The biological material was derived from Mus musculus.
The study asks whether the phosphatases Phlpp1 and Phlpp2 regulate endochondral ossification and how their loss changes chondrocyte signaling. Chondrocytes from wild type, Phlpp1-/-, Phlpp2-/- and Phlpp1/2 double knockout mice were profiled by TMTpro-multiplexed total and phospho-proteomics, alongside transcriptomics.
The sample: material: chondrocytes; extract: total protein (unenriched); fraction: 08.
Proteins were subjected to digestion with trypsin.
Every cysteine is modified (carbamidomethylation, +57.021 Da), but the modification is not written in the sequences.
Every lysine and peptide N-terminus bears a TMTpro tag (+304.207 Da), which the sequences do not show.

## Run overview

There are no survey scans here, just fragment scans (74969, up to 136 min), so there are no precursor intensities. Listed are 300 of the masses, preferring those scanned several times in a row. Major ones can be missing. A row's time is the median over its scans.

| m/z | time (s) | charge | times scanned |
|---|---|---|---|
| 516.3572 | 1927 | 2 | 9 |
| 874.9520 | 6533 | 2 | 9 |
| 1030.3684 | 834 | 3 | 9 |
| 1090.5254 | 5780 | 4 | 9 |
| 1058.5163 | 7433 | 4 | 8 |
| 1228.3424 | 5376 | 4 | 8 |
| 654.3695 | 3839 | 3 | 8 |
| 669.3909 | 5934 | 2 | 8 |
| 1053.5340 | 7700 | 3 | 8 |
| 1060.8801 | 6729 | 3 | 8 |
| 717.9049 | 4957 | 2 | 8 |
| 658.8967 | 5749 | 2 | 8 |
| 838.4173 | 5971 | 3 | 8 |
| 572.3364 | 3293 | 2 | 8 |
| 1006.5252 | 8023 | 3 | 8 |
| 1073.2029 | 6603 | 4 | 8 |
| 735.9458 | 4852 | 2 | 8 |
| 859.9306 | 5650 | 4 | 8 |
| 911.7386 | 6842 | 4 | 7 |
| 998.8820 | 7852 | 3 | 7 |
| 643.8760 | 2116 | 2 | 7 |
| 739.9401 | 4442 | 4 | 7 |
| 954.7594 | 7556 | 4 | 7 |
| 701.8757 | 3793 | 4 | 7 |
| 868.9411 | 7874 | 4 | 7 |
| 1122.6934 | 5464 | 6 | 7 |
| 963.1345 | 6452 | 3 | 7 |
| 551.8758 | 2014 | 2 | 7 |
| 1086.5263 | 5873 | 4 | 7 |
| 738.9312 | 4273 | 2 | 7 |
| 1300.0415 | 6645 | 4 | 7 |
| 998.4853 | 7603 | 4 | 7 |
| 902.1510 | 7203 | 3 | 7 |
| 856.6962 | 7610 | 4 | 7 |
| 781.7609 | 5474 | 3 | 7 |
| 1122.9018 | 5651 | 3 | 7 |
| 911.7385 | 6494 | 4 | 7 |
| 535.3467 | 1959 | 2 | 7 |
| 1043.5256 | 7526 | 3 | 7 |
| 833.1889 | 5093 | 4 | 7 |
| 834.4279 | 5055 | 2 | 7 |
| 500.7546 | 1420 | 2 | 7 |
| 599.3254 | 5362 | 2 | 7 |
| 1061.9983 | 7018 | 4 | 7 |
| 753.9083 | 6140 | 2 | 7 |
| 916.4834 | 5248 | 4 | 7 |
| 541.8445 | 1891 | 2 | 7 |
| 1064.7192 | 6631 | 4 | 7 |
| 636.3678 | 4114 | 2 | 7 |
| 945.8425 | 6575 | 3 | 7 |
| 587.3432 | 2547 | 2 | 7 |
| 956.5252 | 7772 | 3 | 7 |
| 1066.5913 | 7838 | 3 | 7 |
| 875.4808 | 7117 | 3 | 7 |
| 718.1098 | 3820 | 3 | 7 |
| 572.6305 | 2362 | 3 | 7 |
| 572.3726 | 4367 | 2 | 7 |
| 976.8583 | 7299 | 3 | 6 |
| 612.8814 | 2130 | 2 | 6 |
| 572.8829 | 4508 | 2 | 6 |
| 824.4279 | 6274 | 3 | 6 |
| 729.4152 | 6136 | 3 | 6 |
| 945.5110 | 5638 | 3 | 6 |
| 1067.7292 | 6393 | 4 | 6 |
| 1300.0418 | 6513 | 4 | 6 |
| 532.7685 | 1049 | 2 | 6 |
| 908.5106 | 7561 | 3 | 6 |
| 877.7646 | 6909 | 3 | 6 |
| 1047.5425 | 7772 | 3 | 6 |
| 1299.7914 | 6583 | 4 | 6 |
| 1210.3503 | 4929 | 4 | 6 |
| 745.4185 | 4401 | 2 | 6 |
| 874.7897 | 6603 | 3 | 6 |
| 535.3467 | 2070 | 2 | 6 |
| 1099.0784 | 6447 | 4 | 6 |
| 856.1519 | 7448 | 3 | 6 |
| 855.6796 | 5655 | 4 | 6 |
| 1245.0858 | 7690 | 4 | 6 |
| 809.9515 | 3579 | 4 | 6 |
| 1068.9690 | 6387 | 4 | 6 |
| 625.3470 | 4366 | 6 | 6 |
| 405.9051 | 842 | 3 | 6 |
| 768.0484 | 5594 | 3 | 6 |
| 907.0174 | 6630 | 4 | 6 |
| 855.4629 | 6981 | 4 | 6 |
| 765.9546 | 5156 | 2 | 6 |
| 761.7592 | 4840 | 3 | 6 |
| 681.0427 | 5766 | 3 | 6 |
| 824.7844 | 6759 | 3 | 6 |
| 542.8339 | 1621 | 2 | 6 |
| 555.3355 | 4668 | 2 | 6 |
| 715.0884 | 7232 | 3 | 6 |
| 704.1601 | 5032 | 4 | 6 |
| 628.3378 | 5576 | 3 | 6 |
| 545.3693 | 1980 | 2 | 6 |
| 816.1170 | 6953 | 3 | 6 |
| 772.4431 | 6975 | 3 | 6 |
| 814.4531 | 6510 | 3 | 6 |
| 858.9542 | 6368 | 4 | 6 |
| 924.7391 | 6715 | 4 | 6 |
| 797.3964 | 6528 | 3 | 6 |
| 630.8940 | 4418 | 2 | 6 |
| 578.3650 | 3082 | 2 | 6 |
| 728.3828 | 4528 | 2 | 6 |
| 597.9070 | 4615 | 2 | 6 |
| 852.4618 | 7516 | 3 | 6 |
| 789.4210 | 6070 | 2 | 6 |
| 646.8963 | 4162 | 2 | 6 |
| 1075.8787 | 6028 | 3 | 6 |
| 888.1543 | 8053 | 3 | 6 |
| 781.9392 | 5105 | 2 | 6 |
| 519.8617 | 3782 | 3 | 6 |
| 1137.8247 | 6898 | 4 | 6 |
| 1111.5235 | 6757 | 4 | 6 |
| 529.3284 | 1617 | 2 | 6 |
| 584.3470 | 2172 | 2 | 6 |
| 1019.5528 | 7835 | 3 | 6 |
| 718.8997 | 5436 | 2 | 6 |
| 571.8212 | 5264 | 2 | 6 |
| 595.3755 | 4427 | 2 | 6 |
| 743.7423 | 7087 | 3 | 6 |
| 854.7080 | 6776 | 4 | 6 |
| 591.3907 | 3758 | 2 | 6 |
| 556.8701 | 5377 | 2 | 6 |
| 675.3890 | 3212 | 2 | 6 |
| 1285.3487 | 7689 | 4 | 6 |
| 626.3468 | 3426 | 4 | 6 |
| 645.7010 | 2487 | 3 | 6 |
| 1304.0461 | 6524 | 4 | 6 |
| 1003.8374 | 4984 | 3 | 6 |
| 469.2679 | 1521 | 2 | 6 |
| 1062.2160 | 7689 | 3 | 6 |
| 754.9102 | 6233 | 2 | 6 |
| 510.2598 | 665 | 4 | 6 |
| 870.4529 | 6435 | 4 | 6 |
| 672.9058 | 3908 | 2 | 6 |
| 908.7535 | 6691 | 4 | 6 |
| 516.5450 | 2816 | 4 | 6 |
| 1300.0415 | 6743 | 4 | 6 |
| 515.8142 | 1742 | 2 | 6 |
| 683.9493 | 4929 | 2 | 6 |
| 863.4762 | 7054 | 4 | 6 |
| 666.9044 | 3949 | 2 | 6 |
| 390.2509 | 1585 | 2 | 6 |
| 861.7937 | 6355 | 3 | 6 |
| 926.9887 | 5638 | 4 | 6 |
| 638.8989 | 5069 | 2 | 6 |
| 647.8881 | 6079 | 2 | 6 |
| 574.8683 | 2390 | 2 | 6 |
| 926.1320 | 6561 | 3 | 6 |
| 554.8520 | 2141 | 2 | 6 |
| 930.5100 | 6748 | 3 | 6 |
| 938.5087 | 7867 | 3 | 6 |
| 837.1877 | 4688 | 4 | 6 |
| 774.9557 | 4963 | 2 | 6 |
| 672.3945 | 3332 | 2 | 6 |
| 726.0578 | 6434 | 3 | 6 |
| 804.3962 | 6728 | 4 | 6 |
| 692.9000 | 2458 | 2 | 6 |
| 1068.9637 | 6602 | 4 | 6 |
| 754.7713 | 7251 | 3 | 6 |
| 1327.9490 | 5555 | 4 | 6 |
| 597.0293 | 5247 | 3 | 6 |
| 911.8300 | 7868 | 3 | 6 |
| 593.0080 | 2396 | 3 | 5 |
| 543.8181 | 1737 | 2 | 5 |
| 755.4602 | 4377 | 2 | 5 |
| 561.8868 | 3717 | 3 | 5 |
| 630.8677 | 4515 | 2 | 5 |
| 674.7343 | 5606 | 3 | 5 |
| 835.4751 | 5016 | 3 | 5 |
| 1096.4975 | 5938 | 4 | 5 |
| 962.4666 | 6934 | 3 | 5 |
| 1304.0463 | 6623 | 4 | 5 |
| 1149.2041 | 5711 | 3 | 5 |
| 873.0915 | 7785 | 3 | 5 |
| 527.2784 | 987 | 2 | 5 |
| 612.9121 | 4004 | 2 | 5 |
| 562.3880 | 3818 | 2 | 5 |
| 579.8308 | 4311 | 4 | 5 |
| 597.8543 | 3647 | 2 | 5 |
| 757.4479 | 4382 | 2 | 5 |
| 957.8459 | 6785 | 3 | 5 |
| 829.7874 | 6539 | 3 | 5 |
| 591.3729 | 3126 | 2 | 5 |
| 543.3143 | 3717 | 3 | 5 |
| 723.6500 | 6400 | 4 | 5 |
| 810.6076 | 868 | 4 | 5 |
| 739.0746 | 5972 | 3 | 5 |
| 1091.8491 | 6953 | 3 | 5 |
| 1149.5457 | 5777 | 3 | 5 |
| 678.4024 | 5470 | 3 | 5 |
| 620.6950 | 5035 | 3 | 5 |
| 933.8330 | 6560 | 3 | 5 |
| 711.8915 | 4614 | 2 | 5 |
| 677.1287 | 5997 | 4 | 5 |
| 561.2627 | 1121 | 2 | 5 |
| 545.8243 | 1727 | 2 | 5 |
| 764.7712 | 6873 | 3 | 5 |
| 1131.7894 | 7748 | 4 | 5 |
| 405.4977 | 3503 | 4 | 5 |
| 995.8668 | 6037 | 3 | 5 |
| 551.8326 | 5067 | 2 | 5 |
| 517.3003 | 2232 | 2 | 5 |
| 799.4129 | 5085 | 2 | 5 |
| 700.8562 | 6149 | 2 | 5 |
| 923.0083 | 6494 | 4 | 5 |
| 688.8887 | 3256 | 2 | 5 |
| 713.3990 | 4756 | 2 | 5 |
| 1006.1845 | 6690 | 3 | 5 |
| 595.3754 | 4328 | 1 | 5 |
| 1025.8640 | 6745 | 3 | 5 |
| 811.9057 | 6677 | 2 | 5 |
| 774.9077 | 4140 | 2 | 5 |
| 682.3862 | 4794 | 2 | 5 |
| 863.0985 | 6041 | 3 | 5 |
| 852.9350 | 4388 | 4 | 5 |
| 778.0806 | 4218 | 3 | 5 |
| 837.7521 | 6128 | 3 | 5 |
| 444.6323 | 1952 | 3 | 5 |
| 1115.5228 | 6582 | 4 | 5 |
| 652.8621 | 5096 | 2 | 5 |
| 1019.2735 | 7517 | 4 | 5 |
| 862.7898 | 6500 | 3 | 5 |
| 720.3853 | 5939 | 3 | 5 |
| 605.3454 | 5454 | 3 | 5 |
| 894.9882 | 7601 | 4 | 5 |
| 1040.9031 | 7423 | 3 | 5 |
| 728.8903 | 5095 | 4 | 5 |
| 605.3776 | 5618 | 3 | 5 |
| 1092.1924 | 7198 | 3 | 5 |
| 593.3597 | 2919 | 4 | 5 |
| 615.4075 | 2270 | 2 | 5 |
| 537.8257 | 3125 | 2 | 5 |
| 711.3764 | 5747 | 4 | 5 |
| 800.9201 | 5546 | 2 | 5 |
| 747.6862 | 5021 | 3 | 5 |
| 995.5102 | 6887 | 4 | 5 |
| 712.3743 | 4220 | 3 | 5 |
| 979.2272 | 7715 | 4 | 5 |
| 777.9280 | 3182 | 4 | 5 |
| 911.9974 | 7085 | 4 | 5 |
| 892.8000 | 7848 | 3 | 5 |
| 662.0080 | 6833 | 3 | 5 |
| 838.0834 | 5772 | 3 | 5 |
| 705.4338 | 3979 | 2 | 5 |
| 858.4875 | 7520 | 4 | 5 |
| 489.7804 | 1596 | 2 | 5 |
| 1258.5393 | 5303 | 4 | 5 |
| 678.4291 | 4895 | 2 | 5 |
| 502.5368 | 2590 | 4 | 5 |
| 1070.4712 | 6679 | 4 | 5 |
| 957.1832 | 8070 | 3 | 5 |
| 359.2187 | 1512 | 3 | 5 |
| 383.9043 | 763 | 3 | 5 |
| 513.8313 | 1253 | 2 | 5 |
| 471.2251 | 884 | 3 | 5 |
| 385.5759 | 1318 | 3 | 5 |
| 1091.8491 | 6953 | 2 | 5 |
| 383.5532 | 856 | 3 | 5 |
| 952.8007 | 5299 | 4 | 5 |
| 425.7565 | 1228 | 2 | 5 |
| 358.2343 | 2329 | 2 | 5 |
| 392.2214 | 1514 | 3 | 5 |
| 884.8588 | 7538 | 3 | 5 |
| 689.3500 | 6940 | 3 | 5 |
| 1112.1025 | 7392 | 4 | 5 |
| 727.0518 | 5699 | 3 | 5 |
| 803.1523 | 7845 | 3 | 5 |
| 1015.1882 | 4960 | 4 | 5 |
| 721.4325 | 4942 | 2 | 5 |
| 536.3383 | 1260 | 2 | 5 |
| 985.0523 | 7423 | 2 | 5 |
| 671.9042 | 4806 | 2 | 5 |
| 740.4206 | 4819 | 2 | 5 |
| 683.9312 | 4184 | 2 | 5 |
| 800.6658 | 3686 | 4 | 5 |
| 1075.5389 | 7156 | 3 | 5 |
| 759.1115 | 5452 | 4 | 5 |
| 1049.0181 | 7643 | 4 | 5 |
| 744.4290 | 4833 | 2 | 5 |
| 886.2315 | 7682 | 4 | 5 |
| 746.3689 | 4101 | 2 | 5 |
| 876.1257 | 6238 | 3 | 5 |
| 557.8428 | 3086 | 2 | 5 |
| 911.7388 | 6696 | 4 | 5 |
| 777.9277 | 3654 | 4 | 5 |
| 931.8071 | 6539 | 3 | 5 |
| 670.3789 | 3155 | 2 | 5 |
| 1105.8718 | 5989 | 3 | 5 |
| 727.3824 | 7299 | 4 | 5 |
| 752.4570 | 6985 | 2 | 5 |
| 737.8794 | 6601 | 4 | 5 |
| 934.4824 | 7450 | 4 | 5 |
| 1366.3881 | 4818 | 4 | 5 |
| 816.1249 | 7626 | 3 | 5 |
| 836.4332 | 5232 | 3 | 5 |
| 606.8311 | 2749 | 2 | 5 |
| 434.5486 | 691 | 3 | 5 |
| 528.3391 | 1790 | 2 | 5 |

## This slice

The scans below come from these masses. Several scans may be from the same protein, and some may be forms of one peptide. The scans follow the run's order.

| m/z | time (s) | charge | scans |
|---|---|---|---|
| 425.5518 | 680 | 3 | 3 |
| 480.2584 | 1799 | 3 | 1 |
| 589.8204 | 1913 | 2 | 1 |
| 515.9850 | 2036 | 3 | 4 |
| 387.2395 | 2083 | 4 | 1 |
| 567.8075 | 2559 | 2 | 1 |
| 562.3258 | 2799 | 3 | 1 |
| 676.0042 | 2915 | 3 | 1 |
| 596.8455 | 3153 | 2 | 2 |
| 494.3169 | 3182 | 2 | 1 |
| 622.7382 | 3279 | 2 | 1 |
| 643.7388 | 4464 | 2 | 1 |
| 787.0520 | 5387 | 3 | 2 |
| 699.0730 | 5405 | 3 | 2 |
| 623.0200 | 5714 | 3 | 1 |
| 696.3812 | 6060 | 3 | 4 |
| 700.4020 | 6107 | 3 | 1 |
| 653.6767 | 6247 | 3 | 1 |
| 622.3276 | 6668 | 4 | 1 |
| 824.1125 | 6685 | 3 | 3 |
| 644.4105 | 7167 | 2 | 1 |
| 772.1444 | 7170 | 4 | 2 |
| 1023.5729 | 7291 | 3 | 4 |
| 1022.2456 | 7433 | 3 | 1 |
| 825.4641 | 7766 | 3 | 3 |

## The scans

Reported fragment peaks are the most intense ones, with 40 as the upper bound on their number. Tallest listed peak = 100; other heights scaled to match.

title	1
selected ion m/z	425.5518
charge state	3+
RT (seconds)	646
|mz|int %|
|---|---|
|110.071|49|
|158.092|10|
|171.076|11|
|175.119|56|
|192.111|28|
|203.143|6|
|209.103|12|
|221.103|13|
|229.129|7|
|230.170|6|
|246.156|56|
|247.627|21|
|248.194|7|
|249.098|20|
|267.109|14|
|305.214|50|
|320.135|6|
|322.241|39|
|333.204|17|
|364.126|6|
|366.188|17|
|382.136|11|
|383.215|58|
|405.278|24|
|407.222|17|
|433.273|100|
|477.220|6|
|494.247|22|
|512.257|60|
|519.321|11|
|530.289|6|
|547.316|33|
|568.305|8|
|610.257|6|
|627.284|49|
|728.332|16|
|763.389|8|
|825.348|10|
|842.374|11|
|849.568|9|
Annotation:
* 110.071 = immonium H
* 158.092 = y1-NH3+
* 175.119 = y1+
* 192.111 = y3++
* 209.103 = internal HA
* 229.129 = y2-NH3+
* 246.156 = y2+
* 247.627 = y4-H2O++
* 249.098 = internal EH-H2O
* 267.109 = internal EH
* 305.214 = cleaved tag
* 364.126 = internal DEH-H2O
* 366.188 = y3-NH3+
* 382.136 = internal DEH
* 383.215 = y3+
* 405.278 = a1+
* 433.273 = b1+
* 494.247 = y4-H2O+
* 512.257 = y4+
* 519.321 = a2+
* 530.289 = b2-NH3+
* 547.316 = b2+
* 610.257 = y5-NH3+
* 627.284 = y5+
* 728.332 = y6+
* 763.389 = b4+
* 825.348 = y7-NH3+
* 842.374 = y7+
Putative IDs:
1. QNTDEHAR, 0.99
Protein: Dolichyl-diphosphooligosaccharide--protein glycosyltransferase subunit STT3B (Stt3b, Q3TDQ1)

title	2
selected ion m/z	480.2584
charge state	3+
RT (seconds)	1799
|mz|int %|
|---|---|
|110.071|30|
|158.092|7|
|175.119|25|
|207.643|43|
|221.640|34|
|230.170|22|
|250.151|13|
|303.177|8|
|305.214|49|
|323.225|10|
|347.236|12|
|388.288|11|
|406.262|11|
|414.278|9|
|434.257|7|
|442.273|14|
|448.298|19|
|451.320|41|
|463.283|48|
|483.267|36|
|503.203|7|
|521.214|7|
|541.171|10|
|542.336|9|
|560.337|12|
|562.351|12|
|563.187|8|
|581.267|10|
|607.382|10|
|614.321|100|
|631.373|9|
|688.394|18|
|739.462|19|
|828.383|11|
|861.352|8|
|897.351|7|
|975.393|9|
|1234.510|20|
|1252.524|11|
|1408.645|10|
Annotation:
* 110.071 = immonium H
* 221.640 = b1++
* 250.151 = b2++
* 305.214 = cleaved tag
* 414.278 = a1+
* 442.273 = b1+
* 451.320 = y1+
* 562.351 = y2-NH3+
* 614.321 = b3+
Putative IDs:
1. HGDMDQK, 0.75
Protein: Eukaryotic initiation factor 4A-I (Eif4a1, P60843) (or a close relative), if the peptide is right

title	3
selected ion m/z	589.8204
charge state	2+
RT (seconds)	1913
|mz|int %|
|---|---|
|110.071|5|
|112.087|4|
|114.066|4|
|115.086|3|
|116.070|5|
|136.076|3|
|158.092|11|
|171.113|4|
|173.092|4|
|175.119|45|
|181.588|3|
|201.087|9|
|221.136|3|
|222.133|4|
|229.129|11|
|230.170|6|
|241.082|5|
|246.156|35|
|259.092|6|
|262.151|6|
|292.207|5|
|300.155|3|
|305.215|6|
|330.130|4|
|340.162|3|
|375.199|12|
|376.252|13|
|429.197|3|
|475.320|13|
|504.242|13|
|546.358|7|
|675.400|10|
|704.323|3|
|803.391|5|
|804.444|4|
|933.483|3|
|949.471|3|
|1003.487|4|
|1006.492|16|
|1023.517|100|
Annotation:
* 112.087 = immonium R-NH3
* 158.092 = y1-NH3+
* 171.113 = internal VA
* 173.092 = internal AE-CO
* 175.119 = y1+
* 201.087 = internal AE
* 229.129 = y2-NH3+
* 241.082 = internal EE-H2O
* 246.156 = y2+
* 259.092 = internal EE
* 300.155 = internal VAE
* 305.215 = cleaved tag
* 330.130 = internal AEE
* 375.199 = y3+
* 376.252 = b1+
* 429.197 = internal VAEE
* 475.320 = b2+
* 504.242 = y4+
* 546.358 = b3+
* 675.400 = b4+
* 704.323 = y6+
* 803.391 = y7+
* 804.444 = b5+
* 933.483 = b6+
Putative IDs:
1. AVAEEEAR, 0.99
Protein: MICOS complex subunit Mic60 (Immt, Q8CAQ8)

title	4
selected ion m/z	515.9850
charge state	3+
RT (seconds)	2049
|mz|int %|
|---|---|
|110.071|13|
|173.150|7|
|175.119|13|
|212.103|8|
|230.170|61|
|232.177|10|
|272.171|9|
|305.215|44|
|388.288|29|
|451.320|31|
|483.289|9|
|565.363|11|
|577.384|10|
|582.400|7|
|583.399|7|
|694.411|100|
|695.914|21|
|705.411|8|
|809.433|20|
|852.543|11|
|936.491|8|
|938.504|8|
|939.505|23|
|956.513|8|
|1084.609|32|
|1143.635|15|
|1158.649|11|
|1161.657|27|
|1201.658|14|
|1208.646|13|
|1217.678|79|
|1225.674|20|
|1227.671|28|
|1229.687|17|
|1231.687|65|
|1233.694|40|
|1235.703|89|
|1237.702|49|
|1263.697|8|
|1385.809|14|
Annotation:
* 110.071 = immonium H
* 175.119 = y1+
* 272.171 = y2+
* 305.215 = cleaved tag
* 705.411 = b4+
Putative IDs:
1. ETLGHKPR, 0.90
Protein: Dolichyl-diphosphooligosaccharide--protein glycosyltransferase subunit STT3B (Stt3b, Q3TDQ1)

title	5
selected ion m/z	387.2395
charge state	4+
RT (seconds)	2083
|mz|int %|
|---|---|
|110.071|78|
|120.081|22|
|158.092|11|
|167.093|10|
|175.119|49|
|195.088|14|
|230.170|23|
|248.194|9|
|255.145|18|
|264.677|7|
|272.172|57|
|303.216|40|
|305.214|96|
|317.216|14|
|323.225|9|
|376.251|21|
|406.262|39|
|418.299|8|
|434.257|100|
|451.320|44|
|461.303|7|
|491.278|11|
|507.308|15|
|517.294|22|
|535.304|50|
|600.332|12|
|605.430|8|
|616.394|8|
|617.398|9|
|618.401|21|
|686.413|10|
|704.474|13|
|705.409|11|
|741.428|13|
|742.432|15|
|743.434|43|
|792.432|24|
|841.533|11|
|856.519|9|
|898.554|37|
Same neutral mass as scan 4, in a different charge state. Shared peaks include scan 4's b4+, y1+ and y2+.
Annotation:
* 110.071 = immonium H
* 158.092 = y1-NH3+
* 167.093 = internal GH-CO
* 175.119 = y1+
* 195.088 = internal GH
* 255.145 = y2-NH3+
* 272.172 = y2+
* 305.214 = cleaved tag
* 406.262 = a1+
* 434.257 = b1+
* 507.308 = a2+
* 517.294 = b2-H2O+
* 535.304 = b2+
* 686.413 = b7++
* 704.474 = y3+
* 705.409 = b4+
* 841.533 = y4+
* 898.554 = y5+
Putative IDs:
1. ETLGHKPR, 0.99
Protein: Dolichyl-diphosphooligosaccharide--protein glycosyltransferase subunit STT3B (Stt3b, Q3TDQ1)

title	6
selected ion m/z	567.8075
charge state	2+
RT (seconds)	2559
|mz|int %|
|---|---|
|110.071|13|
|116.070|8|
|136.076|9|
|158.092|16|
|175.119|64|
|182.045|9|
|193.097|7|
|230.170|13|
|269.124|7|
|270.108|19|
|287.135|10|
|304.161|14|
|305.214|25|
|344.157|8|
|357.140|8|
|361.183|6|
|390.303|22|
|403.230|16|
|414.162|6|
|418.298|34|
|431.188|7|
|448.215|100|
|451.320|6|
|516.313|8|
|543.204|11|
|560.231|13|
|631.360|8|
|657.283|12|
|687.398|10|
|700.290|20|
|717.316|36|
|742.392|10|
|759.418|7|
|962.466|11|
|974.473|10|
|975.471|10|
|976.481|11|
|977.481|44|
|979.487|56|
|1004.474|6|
Annotation:
* 158.092 = y1-NH3+
* 175.119 = y1+
* 270.108 = internal PGD
* 287.135 = y2-NH3+
* 304.161 = y2+
* 305.214 = cleaved tag
* 344.157 = y3-NH3+
* 357.140 = internal PGDS
* 361.183 = y3+
* 390.303 = a1+
* 414.162 = internal PGDSG
* 418.298 = b1+
* 431.188 = y4-NH3+
* 448.215 = y4+
* 543.204 = internal PGDSGE
* 687.398 = b4+
* 700.290 = y7-NH3+
* 717.316 = y7+
Putative IDs:
1. LPGDSGER, 0.99
Protein: Tumor suppressor candidate gene 1 protein homolog (Tusc1, Q673H1)

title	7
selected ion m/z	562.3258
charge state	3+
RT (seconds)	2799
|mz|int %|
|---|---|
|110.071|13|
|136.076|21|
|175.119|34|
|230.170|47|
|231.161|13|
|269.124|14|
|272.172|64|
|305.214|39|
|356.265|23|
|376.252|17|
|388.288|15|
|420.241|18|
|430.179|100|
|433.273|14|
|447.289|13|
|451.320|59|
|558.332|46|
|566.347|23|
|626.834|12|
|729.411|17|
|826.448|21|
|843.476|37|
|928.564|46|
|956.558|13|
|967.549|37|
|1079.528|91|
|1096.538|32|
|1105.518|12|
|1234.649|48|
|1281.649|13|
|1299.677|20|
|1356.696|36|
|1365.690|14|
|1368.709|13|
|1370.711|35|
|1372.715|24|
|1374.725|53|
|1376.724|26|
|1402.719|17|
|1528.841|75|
Annotation:
* 136.076 = immonium Y
* 231.161 = b1++
* 269.124 = internal NPG
* 305.214 = cleaved tag
* 451.320 = y1+
* 558.332 = b2-NH3+
* 566.347 = y2+
* 729.411 = y3+
* 826.448 = b5-NH3+
* 843.476 = b5+
* 928.564 = a6+
* 956.558 = b6+
* 1234.649 = b8+
Putative IDs:
1. RNPGNLYDK, 0.99
Protein: Dolichyl-diphosphooligosaccharide--protein glycosyltransferase subunit STT3B (Stt3b, Q3TDQ1)

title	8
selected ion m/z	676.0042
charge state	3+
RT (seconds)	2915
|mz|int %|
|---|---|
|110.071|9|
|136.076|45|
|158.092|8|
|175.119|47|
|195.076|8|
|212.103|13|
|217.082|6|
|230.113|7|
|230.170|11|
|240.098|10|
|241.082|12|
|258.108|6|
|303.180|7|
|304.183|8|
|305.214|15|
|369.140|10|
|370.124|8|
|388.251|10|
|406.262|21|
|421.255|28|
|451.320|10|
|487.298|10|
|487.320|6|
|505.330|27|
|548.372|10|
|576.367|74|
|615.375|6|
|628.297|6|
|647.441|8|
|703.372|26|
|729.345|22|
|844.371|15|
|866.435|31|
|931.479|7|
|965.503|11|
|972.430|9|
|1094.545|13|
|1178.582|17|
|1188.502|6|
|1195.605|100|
Annotation:
* 110.071 = immonium H
* 136.076 = immonium Y
* 158.092 = y1-NH3+
* 175.119 = y1+
* 217.082 = internal SE
* 230.113 = internal EQ-CO
* 240.098 = internal EQ-H2O
* 258.108 = internal EQ
* 305.214 = cleaved tag
* 406.262 = b1+
* 487.320 = b2-H2O+
* 505.330 = b2+
* 548.372 = a3+
* 576.367 = b3+
* 628.297 = y5+
* 729.345 = y6+
* 844.371 = y7+
* 972.430 = y8+
* 1188.502 = y10+
Putative IDs:
1. TVAVYSEQDTGQMHR, 0.99
Protein: Pyruvate carboxylase, mitochondrial (Pc, Q05920)

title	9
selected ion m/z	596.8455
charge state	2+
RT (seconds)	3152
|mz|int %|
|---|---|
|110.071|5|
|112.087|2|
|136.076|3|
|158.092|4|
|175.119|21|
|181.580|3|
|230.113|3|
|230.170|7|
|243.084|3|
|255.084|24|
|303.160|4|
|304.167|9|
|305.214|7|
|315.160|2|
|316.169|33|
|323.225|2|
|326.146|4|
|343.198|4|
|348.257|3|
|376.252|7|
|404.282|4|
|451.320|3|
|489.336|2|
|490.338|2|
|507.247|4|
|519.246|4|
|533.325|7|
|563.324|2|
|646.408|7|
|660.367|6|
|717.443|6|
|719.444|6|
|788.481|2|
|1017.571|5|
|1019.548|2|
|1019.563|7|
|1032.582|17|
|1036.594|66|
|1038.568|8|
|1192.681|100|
Annotation:
* 112.087 = immonium R-NH3
* 158.092 = y1-NH3+
* 175.119 = y1+
* 230.113 = y4-NH3++
* 305.214 = cleaved tag
* 404.282 = b1+
* 533.325 = b2+
* 646.408 = b3+
* 660.367 = y6+
* 717.443 = b4+
* 788.481 = b5+
* 1192.681 = precursor+
Putative IDs:
1. VEIAATER, 0.99
Protein: DNA polymerase alpha catalytic subunit (Pola1, P33609)

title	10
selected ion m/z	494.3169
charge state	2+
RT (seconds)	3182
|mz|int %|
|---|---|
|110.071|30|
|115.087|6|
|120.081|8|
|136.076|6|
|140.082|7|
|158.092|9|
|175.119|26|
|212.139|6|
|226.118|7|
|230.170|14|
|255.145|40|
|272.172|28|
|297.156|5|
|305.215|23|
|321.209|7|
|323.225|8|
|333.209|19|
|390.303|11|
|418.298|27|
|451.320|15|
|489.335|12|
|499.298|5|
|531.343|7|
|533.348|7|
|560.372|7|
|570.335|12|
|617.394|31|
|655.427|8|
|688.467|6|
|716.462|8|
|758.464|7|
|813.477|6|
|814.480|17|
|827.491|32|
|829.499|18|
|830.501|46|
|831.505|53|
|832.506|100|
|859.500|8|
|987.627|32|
Annotation:
* 158.092 = y1-NH3+
* 175.119 = y1+
* 255.145 = y2-NH3+
* 272.172 = y2+
* 305.215 = cleaved tag
* 390.303 = a1+
* 418.298 = b1+
* 489.335 = b2+
* 499.298 = y5+
* 560.372 = b3+
* 570.335 = y6+
* 617.394 = b4+
* 688.467 = a5+
* 716.462 = b5+
* 987.627 = precursor+
Putative IDs:
1. LAAGVPR, 0.99
Protein: Transforming growth factor beta receptor type 3 (Tgfbr3, O88393)

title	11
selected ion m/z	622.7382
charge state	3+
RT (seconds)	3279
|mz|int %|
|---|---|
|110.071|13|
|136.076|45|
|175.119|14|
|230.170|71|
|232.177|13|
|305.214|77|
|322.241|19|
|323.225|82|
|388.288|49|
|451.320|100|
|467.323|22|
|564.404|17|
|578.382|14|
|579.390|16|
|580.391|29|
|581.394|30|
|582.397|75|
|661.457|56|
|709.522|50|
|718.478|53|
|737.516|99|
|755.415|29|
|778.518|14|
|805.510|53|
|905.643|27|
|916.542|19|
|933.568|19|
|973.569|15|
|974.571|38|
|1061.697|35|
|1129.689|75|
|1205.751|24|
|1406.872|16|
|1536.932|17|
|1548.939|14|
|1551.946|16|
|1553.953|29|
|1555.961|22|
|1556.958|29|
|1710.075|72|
Annotation:
* 305.214 = cleaved tag
* 451.320 = y1+
* 467.323 = b3++
* 564.404 = y2+
* 661.457 = y3+
* 709.522 = a1+
* 718.478 = y4+
* 737.516 = b1+
* 805.510 = y5+
* 905.643 = a3+
* 916.542 = y6-NH3+
* 933.568 = y6+
* 1061.697 = b4+
* 1129.689 = y8+
* 1205.751 = b6+
Putative IDs:
1. KPVQSGPLK, 0.99
Protein: MICOS complex subunit Mic60 (Immt, Q8CAQ8)

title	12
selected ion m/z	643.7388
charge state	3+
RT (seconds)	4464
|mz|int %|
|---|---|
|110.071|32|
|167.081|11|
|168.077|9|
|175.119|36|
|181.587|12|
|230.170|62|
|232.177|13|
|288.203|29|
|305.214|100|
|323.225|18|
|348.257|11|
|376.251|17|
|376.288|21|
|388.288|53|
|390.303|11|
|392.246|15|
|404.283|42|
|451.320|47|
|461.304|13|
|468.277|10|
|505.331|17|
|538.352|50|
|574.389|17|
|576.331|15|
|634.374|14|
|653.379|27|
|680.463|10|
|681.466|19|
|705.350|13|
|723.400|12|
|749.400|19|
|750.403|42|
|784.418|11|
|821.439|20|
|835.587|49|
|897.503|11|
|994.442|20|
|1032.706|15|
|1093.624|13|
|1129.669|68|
Annotation:
* 305.214 = cleaved tag
* 376.288 = a1+
* 404.283 = b1+
* 451.320 = y1+
* 538.352 = y2+
* 653.379 = y3+
* 784.418 = y4+
* 897.503 = y5+
* 1032.706 = b4+
* 1093.624 = y7+
Putative IDs:
1. VKPVLMN[+0.9840]SK, 0.99
Protein: Epidermal growth factor receptor substrate 15-like 1 (Eps15l1, Q60902)

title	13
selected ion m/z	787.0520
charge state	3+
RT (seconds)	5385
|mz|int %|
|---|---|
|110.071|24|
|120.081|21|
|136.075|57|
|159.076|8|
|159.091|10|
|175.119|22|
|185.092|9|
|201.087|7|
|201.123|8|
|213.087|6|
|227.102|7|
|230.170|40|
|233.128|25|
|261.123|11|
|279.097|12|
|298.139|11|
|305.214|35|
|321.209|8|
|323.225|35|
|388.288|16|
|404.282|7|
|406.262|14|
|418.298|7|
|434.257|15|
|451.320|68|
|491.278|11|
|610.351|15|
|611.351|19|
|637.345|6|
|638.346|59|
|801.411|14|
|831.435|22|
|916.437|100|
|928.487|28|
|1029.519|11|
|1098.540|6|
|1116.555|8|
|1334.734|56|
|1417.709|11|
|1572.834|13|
Annotation:
* 120.081 = immonium F
* 136.075 = immonium Y
* 159.076 = internal SA
* 185.092 = internal DP-CO
* 201.087 = internal AE
* 201.123 = internal LS
* 213.087 = internal DP
* 233.128 = internal PY-CO
* 261.123 = internal PY
* 279.097 = internal YD
* 305.214 = cleaved tag
* 406.262 = a1+
* 434.257 = b1+
* 451.320 = y1+
* 491.278 = b2+
* 610.351 = a3+
* 611.351 = y2+
* 638.346 = b3+
* 801.411 = b4+
* 831.435 = y4+
* 916.437 = b5+
* 928.487 = y5+
* 1029.519 = b6+
* 1098.540 = b7-H2O+
* 1116.555 = b7+
Putative IDs:
1. EGFYDLSAEDPYGCK, 0.99
Protein: Laminin subunit beta-1 (Lamb1, P02469)

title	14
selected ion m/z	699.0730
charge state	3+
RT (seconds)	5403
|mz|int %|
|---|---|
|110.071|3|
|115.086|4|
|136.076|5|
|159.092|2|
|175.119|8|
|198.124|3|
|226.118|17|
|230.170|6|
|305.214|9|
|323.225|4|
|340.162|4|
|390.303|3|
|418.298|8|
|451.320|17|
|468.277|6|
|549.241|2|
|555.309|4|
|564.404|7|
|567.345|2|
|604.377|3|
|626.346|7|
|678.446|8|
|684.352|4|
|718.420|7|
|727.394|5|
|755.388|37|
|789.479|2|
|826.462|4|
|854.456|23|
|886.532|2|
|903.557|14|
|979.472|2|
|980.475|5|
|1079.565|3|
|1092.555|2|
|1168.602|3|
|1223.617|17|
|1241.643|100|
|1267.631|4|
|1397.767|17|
Annotation:
* 136.076 = immonium Y
* 305.214 = cleaved tag
* 340.162 = internal PQN
* 451.320 = y1+
* 468.277 = b1+
* 555.309 = b2+
* 564.404 = y2+
* 626.346 = b3+
* 678.446 = y3+
* 727.394 = a4+
* 755.388 = b4+
* 789.479 = y4-NH3+
* 826.462 = a5+
* 854.456 = b5+
* 886.532 = y5-NH3+
* 903.557 = y5+
* 1079.565 = b7+
Putative IDs:
1. YSAEVPQLPQNLK, 0.99
Protein: DNA polymerase alpha catalytic subunit (Pola1, P33609)

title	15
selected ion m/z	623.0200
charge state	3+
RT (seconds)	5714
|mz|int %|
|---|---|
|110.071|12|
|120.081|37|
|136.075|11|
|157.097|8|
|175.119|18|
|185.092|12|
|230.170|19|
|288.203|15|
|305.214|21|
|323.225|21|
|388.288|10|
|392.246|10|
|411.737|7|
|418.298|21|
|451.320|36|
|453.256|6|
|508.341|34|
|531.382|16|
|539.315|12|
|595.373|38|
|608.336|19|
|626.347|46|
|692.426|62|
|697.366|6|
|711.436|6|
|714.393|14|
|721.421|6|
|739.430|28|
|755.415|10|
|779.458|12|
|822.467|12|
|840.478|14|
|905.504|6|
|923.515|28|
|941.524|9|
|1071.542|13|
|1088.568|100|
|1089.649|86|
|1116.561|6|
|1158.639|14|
Annotation:
* 120.081 = immonium F
* 157.097 = internal SP-CO
* 185.092 = internal SP
* 305.214 = cleaved tag
* 392.246 = b1+
* 451.320 = y1+
* 508.341 = y2+
* 539.315 = b2+
* 595.373 = y3+
* 608.336 = b3-H2O+
* 626.347 = b3+
* 692.426 = y4+
* 711.436 = a4+
* 721.421 = b4-H2O+
* 739.430 = b4+
* 779.458 = y5+
* 822.467 = b5-H2O+
* 840.478 = b5+
* 923.515 = b6-H2O+
* 941.524 = b6+
Putative IDs:
1. SFSLTTFSPSGK, 0.99
Protein: Proteasome subunit alpha type-2 (Psma2, P49722)

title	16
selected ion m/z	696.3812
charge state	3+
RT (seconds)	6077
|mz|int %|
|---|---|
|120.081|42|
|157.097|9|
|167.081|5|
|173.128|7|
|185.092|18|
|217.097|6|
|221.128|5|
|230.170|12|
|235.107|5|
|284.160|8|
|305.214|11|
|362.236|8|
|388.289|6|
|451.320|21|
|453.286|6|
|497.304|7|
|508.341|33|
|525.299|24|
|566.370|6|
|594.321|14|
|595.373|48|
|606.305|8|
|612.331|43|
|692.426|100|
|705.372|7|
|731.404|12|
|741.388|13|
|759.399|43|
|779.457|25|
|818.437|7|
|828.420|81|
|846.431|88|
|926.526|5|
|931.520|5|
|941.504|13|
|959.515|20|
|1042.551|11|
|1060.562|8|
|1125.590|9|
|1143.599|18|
Against scan 15, the neutral mass is about 220.08 Da heavier. Shared peaks include scan 15's y1+, y2+, y3+, y4+ and y5+. Shifted by that mass: scan 15's b1+ to 612.331 (b3+ here), b2+ to 759.399 (b4+ here), b3+ to 846.431 (b5+ here), b4+ to 959.515 (b6+ here), b5+ to 1060.562 (b7+ here).
Annotation:
* 120.081 = immonium F
* 157.097 = internal SP-CO
* 167.081 = internal SP-H2O
* 185.092 = internal SP
* 217.097 = internal SF-H2O
* 235.107 = internal SF
* 305.214 = cleaved tag
* 362.236 = b1+
* 451.320 = y1+
* 497.304 = a2+
* 508.341 = y2+
* 525.299 = b2+
* 594.321 = b3-H2O+
* 595.373 = y3+
* 612.331 = b3+
* 692.426 = y4+
* 731.404 = a4+
* 741.388 = b4-H2O+
* 759.399 = b4+
* 779.457 = y5+
* 818.437 = a5+
* 828.420 = b5-H2O+
* 846.431 = b5+
* 926.526 = y6+
* 931.520 = a6+
* 941.504 = b6-H2O+
* 959.515 = b6+
* 1042.551 = b7-H2O+
* 1060.562 = b7+
* 1143.599 = b8-H2O+
Putative IDs:
1. GYSFSLTTFSPSGK, 0.99
Protein: Proteasome subunit alpha type-2 (Psma2, P49722)

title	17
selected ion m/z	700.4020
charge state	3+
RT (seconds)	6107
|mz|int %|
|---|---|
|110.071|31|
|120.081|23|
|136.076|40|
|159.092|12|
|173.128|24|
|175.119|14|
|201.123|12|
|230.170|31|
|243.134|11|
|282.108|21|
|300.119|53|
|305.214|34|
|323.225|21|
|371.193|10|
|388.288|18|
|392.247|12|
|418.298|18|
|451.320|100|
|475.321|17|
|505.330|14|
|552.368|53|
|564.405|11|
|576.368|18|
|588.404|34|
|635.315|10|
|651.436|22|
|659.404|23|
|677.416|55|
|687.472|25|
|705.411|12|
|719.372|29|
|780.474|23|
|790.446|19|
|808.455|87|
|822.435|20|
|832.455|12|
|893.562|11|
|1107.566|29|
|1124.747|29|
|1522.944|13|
Annotation:
* 173.128 = internal VT-CO
* 201.123 = internal VT
* 243.134 = internal LE
* 282.108 = internal PSD-H2O
* 300.119 = internal PSD
* 305.214 = cleaved tag
* 418.298 = b1+
* 451.320 = y1+
* 505.330 = b2+
* 552.368 = y2+
* 576.368 = b3+
* 651.436 = y3+
* 659.404 = b4-H2O+
* 677.416 = b4+
* 780.474 = y4+
* 790.446 = b5-H2O+
* 808.455 = b5+
* 832.455 = y13-H2O++
* 893.562 = y5+
* 1107.566 = b8+
Putative IDs:
1. LSATMPSDVLEVTK, 0.99
Protein: Eukaryotic initiation factor 4A-I (Eif4a1, P60843)

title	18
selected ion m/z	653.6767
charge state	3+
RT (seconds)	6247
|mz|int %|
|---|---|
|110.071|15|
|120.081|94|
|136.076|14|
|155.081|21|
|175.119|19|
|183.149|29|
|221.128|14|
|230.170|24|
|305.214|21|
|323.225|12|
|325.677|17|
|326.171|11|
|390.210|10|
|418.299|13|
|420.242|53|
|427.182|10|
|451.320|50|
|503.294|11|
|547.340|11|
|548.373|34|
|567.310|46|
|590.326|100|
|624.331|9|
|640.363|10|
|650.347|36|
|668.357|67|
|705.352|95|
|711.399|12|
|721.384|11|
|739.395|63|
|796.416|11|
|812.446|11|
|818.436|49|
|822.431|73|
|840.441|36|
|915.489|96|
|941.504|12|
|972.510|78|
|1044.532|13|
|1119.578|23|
Annotation:
* 120.081 = immonium F
* 155.081 = internal GP
* 175.119 = y1+
* 305.214 = cleaved tag
* 326.171 = internal PLD
* 390.210 = y3+
* 420.242 = b1+
* 503.294 = y4+
* 567.310 = b2+
* 590.326 = y5+
* 640.363 = a3+
* 650.347 = b3-H2O+
* 668.357 = b3+
* 705.352 = y6+
* 711.399 = a4+
* 721.384 = b4-H2O+
* 739.395 = b4+
* 812.446 = a5+
* 818.436 = y7+
* 822.431 = b5-H2O+
* 840.441 = b5+
* 915.489 = y8+
* 972.510 = y9+
* 1044.532 = b7+
* 1119.578 = y10+
Putative IDs:
1. DFTATFGPLDSLNTR, 0.99
Protein: Pyruvate carboxylase, mitochondrial (Pc, Q05920)

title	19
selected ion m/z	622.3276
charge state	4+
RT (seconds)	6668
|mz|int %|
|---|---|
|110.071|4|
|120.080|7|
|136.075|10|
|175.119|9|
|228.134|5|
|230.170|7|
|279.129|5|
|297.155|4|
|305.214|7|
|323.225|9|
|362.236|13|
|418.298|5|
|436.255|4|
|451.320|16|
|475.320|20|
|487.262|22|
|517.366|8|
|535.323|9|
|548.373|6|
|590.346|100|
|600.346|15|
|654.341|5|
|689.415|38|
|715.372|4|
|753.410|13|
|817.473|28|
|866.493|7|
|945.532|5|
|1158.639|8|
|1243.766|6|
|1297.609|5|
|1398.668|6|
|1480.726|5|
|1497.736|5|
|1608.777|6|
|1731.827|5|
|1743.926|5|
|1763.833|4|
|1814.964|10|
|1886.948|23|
Annotation:
* 136.075 = immonium Y
* 175.119 = y1+
* 228.134 = internal VQ
* 305.214 = cleaved tag
* 362.236 = b1+
* 475.320 = b2+
* 487.262 = y4+
* 590.346 = b3+
* 600.346 = y5+
* 689.415 = b4+
* 817.473 = b5+
* 945.532 = b6+
* 1886.948 = b14+
Putative IDs:
1. GIDVQQVSLVINYDLPTNR with a calcium ion in place of two protons (+37.947 Da) (unlocalised), 0.90
Protein: Eukaryotic initiation factor 4A-I (Eif4a1, P60843) (or a close relative)

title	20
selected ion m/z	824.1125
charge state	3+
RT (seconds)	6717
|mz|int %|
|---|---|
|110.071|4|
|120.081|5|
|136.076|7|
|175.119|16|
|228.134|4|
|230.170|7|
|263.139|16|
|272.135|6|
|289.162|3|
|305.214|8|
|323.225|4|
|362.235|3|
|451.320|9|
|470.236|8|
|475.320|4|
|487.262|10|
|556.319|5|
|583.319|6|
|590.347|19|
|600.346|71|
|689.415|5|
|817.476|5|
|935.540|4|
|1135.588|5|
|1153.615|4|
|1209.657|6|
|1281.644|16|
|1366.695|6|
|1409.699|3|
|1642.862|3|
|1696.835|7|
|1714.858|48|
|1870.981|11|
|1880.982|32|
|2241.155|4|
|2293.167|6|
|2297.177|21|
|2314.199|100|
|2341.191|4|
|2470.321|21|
Annotation: none
Putative IDs: no confident match

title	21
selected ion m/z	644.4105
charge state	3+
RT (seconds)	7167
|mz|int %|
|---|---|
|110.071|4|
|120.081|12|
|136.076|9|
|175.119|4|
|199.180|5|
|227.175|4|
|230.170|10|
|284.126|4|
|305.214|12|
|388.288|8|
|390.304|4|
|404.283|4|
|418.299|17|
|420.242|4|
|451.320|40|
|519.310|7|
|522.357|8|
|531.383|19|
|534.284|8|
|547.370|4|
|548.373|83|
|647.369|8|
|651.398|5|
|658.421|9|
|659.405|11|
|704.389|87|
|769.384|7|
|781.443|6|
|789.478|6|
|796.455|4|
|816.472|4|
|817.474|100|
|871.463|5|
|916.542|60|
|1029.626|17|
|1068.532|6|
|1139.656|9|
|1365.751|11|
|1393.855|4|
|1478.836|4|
Annotation:
* 199.180 = internal LL-CO
* 227.175 = internal LL
* 305.214 = cleaved tag
* 420.242 = b1+
* 451.320 = y1+
* 534.284 = b2+
* 548.373 = y2+
* 647.369 = b3+
* 658.421 = y3-H2O+
* 659.405 = y3-NH3+
* 704.389 = b4+
* 789.478 = a5+
* 817.474 = b5+
* 916.542 = b6+
* 1029.626 = b7+
Putative IDs:
1. DNIGLVLLLQPK, 0.99
Protein: Protein angel homolog 2 (Angel2, Q8K1C0)

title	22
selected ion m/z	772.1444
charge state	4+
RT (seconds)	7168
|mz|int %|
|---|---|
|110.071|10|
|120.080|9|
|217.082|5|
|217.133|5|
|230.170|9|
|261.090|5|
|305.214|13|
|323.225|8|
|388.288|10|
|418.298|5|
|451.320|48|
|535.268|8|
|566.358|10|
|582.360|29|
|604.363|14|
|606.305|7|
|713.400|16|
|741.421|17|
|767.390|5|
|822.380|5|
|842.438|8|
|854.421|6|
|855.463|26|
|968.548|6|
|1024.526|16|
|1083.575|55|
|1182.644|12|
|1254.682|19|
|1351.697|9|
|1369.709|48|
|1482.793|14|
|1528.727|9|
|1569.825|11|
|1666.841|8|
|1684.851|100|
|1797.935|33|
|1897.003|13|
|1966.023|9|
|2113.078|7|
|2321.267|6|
Annotation:
* 217.082 = internal TD
* 261.090 = internal EM
* 305.214 = cleaved tag
* 451.320 = y1+
* 535.268 = b2+
* 582.360 = y2+
* 606.305 = b3+
* 713.400 = y3+
* 822.380 = b5+
* 842.438 = y4+
* 1254.682 = b6+
* 1351.697 = b7-H2O+
* 1369.709 = b7+
* 1482.793 = b8+
* 1569.825 = b9+
* 1666.841 = b10-H2O+
* 1684.851 = b10+
* 1797.935 = b11+
* 1897.003 = b12+
* 1966.023 = b13-H2O+
* 2113.078 = b14+
Putative IDs:
1. DDATDKDLSDLVSEMEMMK, 0.99
Protein: Fibroblast growth factor receptor 3 (Fgfr3, Q61851)

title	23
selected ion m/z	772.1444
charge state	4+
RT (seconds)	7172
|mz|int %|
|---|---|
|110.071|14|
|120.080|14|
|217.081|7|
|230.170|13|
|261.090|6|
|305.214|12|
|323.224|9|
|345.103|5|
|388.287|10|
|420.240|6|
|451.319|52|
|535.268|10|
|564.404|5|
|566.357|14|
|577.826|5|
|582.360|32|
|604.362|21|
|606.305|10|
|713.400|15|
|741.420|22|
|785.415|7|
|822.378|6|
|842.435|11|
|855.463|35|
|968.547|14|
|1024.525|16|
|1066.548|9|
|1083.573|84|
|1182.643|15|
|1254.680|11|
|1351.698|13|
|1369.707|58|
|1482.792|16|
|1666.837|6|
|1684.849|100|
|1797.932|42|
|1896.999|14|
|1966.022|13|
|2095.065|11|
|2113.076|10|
The same precursor as scan 22 and at about the same time. Recurring here: that scan's b10+, b11+, b12+, b14+, y1+, y2+, y3+ and y4+.
Annotation:
* 217.081 = internal TD
* 261.090 = internal EM
* 305.214 = cleaved tag
* 420.240 = b1+
* 451.319 = y1+
* 535.268 = b2+
* 582.360 = y2+
* 606.305 = b3+
* 713.400 = y3+
* 785.415 = b9++
* 822.378 = b5+
* 842.435 = y4+
* 1254.680 = b6+
* 1351.698 = b7-H2O+
* 1369.707 = b7+
* 1482.792 = b8+
* 1666.837 = b10-H2O+
* 1684.849 = b10+
* 1797.932 = b11+
* 1896.999 = b12+
* 1966.022 = b13-H2O+
* 2095.065 = b14-H2O+
* 2113.076 = b14+
Putative IDs:
1. DDATDKDLSDLVSEMEMMK, 0.99
Protein: Fibroblast growth factor receptor 3 (Fgfr3, Q61851)

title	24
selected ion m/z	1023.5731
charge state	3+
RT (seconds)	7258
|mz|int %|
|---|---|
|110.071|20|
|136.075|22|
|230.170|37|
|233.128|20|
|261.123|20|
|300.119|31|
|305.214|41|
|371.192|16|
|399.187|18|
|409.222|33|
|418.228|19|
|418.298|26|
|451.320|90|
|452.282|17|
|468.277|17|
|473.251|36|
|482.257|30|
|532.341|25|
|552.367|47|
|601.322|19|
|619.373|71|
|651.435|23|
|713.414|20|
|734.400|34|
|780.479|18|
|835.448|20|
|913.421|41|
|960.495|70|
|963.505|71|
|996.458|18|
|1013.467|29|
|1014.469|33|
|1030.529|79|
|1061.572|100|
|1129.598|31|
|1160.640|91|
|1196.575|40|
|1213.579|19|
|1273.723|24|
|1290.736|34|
Relative to scan 17, this peptide measures about 969.51 Da heavier. Recurring here: that scan's b1+, y1+, y2+, y3+ and y4+.
Annotation:
* 300.119 = internal PSD
* 305.214 = cleaved tag
* 399.187 = internal PSDV
* 418.298 = b1+
* 451.320 = y1+
* 532.341 = b2+
* 552.367 = y2+
* 619.373 = b3+
* 651.435 = y3+
* 734.400 = b4+
* 780.479 = y4+
* 835.448 = b5+
* 963.505 = b6+
* 1273.723 = y9-H2O+
Putative IDs:
1. LNSN[+0.9840]TQVVLLSATMPSDVLEVTK, 0.90
Protein: Eukaryotic initiation factor 4A-I (Eif4a1, P60843)

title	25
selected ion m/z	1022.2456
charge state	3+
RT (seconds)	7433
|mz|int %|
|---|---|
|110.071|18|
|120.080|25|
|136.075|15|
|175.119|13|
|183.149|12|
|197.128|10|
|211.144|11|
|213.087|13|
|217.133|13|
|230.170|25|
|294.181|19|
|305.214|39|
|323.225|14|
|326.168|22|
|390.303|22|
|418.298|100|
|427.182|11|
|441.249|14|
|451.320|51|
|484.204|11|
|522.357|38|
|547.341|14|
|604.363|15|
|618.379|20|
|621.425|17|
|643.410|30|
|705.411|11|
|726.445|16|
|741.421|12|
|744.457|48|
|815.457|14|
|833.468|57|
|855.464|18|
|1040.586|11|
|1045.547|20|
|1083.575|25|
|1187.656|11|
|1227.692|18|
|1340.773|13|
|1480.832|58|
Annotation:
* 120.080 = immonium F
* 183.149 = internal PL-CO
* 197.128 = internal PV
* 211.144 = internal PL
* 294.181 = internal PPV
* 305.214 = cleaved tag
* 326.168 = internal PLD
* 390.303 = a1+
* 418.298 = b1+
* 441.249 = internal FPPV
* 451.320 = y1+
* 522.357 = y2+
* 621.425 = y3+
* 643.410 = b3+
* 726.445 = b4-H2O+
* 744.457 = b4+
* 1040.586 = y8+
* 1187.656 = y9+
* 1227.692 = b9+
* 1340.773 = b10+
* 1480.832 = y12+
Putative IDs:
1. LPQTPLDTGIPFPPVFSSSSAVAK, 0.90
Protein: Lysine-specific demethylase 3B (Kdm3b, Q6ZPY7)

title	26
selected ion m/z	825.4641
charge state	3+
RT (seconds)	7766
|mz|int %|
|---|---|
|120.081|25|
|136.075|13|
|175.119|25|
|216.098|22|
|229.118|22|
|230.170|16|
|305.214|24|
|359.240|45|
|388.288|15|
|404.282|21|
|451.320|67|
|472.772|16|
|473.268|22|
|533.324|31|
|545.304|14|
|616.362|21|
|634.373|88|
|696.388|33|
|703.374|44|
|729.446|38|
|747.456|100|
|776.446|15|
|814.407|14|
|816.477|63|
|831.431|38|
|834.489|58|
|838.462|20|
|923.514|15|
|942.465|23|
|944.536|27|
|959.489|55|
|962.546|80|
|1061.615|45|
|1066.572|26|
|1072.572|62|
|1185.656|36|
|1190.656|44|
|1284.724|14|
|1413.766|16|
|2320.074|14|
Annotation:
* 175.119 = y1+
* 216.098 = internal SQ
* 229.118 = internal VE
* 305.214 = cleaved tag
* 359.240 = y3+
* 404.282 = b1+
* 533.324 = b2+
* 545.304 = y5+
* 616.362 = b3-H2O+
* 634.373 = b3+
* 703.374 = y7+
* 729.446 = b4-H2O+
* 747.456 = b4+
* 814.407 = y8-NH3+
* 816.477 = b5-H2O+
* 831.431 = y8+
* 834.489 = b5+
* 942.465 = y9-NH3+
* 944.536 = b6-H2O+
* 959.489 = y9+
* 962.546 = b6+
* 1061.615 = b7+
* 1072.572 = y10+
* 1185.656 = y11+
* 1190.656 = b8+
* 1284.724 = y12+
* 1413.766 = y13+
Putative IDs:
1. VETLSQVEVILQQSAADIAR, 0.99
Protein: Laminin subunit beta-1 (Lamb1, P02469)

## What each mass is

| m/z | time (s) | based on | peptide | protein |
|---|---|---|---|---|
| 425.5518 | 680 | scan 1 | QNTDEHAR | Stt3b |
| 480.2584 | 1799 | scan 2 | HGDMDQK (uncertain) | Eif4a1 (or a close relative), if the peptide is right |
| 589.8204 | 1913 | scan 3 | AVAEEEAR | Immt |
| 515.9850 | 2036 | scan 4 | ETLGHKPR | Stt3b |
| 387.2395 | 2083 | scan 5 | ETLGHKPR | Stt3b |
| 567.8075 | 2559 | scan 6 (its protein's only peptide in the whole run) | LPGDSGER | Tusc1 (rests on one peptide) |
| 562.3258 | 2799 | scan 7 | RNPGNLYDK | Stt3b |
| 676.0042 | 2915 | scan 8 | TVAVYSEQDTGQMHR | Pc |
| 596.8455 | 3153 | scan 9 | VEIAATER | Pola1 |
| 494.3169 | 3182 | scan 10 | LAAGVPR | Tgfbr3 |
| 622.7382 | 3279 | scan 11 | KPVQSGPLK | Immt |
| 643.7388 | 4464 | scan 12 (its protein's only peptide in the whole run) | VKPVLMN[+0.9840]SK | Eps15l1 (rests on one peptide) |
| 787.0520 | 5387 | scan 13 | EGFYDLSAEDPYGCK | Lamb1 |
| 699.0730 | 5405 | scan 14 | YSAEVPQLPQNLK | Pola1 |
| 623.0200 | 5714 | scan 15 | SFSLTTFSPSGK | Psma2 |
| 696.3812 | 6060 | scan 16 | GYSFSLTTFSPSGK | Psma2 |
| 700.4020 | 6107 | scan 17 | LSATMPSDVLEVTK | Eif4a1 |
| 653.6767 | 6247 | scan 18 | DFTATFGPLDSLNTR | Pc |
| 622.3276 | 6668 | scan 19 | GIDVQQVSLVINYDLPTNR and a calcium ion in place of two protons (+37.947 Da), position not fixed by the fragments | Eif4a1 (or a close relative) |
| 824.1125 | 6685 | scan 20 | unknown | - |
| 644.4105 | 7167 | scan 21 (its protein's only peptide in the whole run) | DNIGLVLLLQPK | Angel2 (rests on one peptide) |
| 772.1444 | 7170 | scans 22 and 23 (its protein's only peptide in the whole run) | DDATDKDLSDLVSEMEMMK | Fgfr3 (rests on one peptide) |
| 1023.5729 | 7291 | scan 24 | LNSN[+0.9840]TQVVLLSATMPSDVLEVTK | Eif4a1 |
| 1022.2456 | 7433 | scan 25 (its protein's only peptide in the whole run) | LPQTPLDTGIPFPPVFSSSSAVAK | Kdm3b (rests on one peptide) |
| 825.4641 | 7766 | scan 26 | VETLSQVEVILQQSAADIAR | Lamb1 |

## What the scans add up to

- Scans 1, 4, 5 and 7: 3 peptides of Dolichyl-diphosphooligosaccharide--protein glycosyltransferase subunit STT3B (Stt3b, Q3TDQ1). These scans cover residues 502-510, 590-597 and 776-783 of its 823 residues.
- Scans 3 and 11: 2 peptides of MICOS complex subunit Mic60 (Immt, Q8CAQ8). These scans cover residues 102-110 and 556-563 of its 757 residues.
- Scans 8 and 18: 2 peptides of Pyruvate carboxylase, mitochondrial (Pc, Q05920). These scans cover residues 63-77 and 1022-1036 of its 1178 residues.
- Scans 9 and 14: 2 peptides of DNA polymerase alpha catalytic subunit (Pola1, P33609). These scans cover residues 461-473 and 613-620 of its 1465 residues.
- Scans 13 and 26: 2 peptides of Laminin subunit beta-1 (Lamb1, P02469). These scans cover residues 442-456 and 1551-1570 of its 1786 residues.
- Scans 15 and 16: 2 peptides of Proteasome subunit alpha type-2 (Psma2, P49722). These scans cover residues 5-18 of its 234 residues.
- Scans 17, 19 and 24: 3 peptides of Eukaryotic initiation factor 4A-I (Eif4a1, P60843). These scans cover residues 203-225 and 335-353 of its 406 residues. 1 of the peptides could also come from a close relative. Scan 2 may belong here too.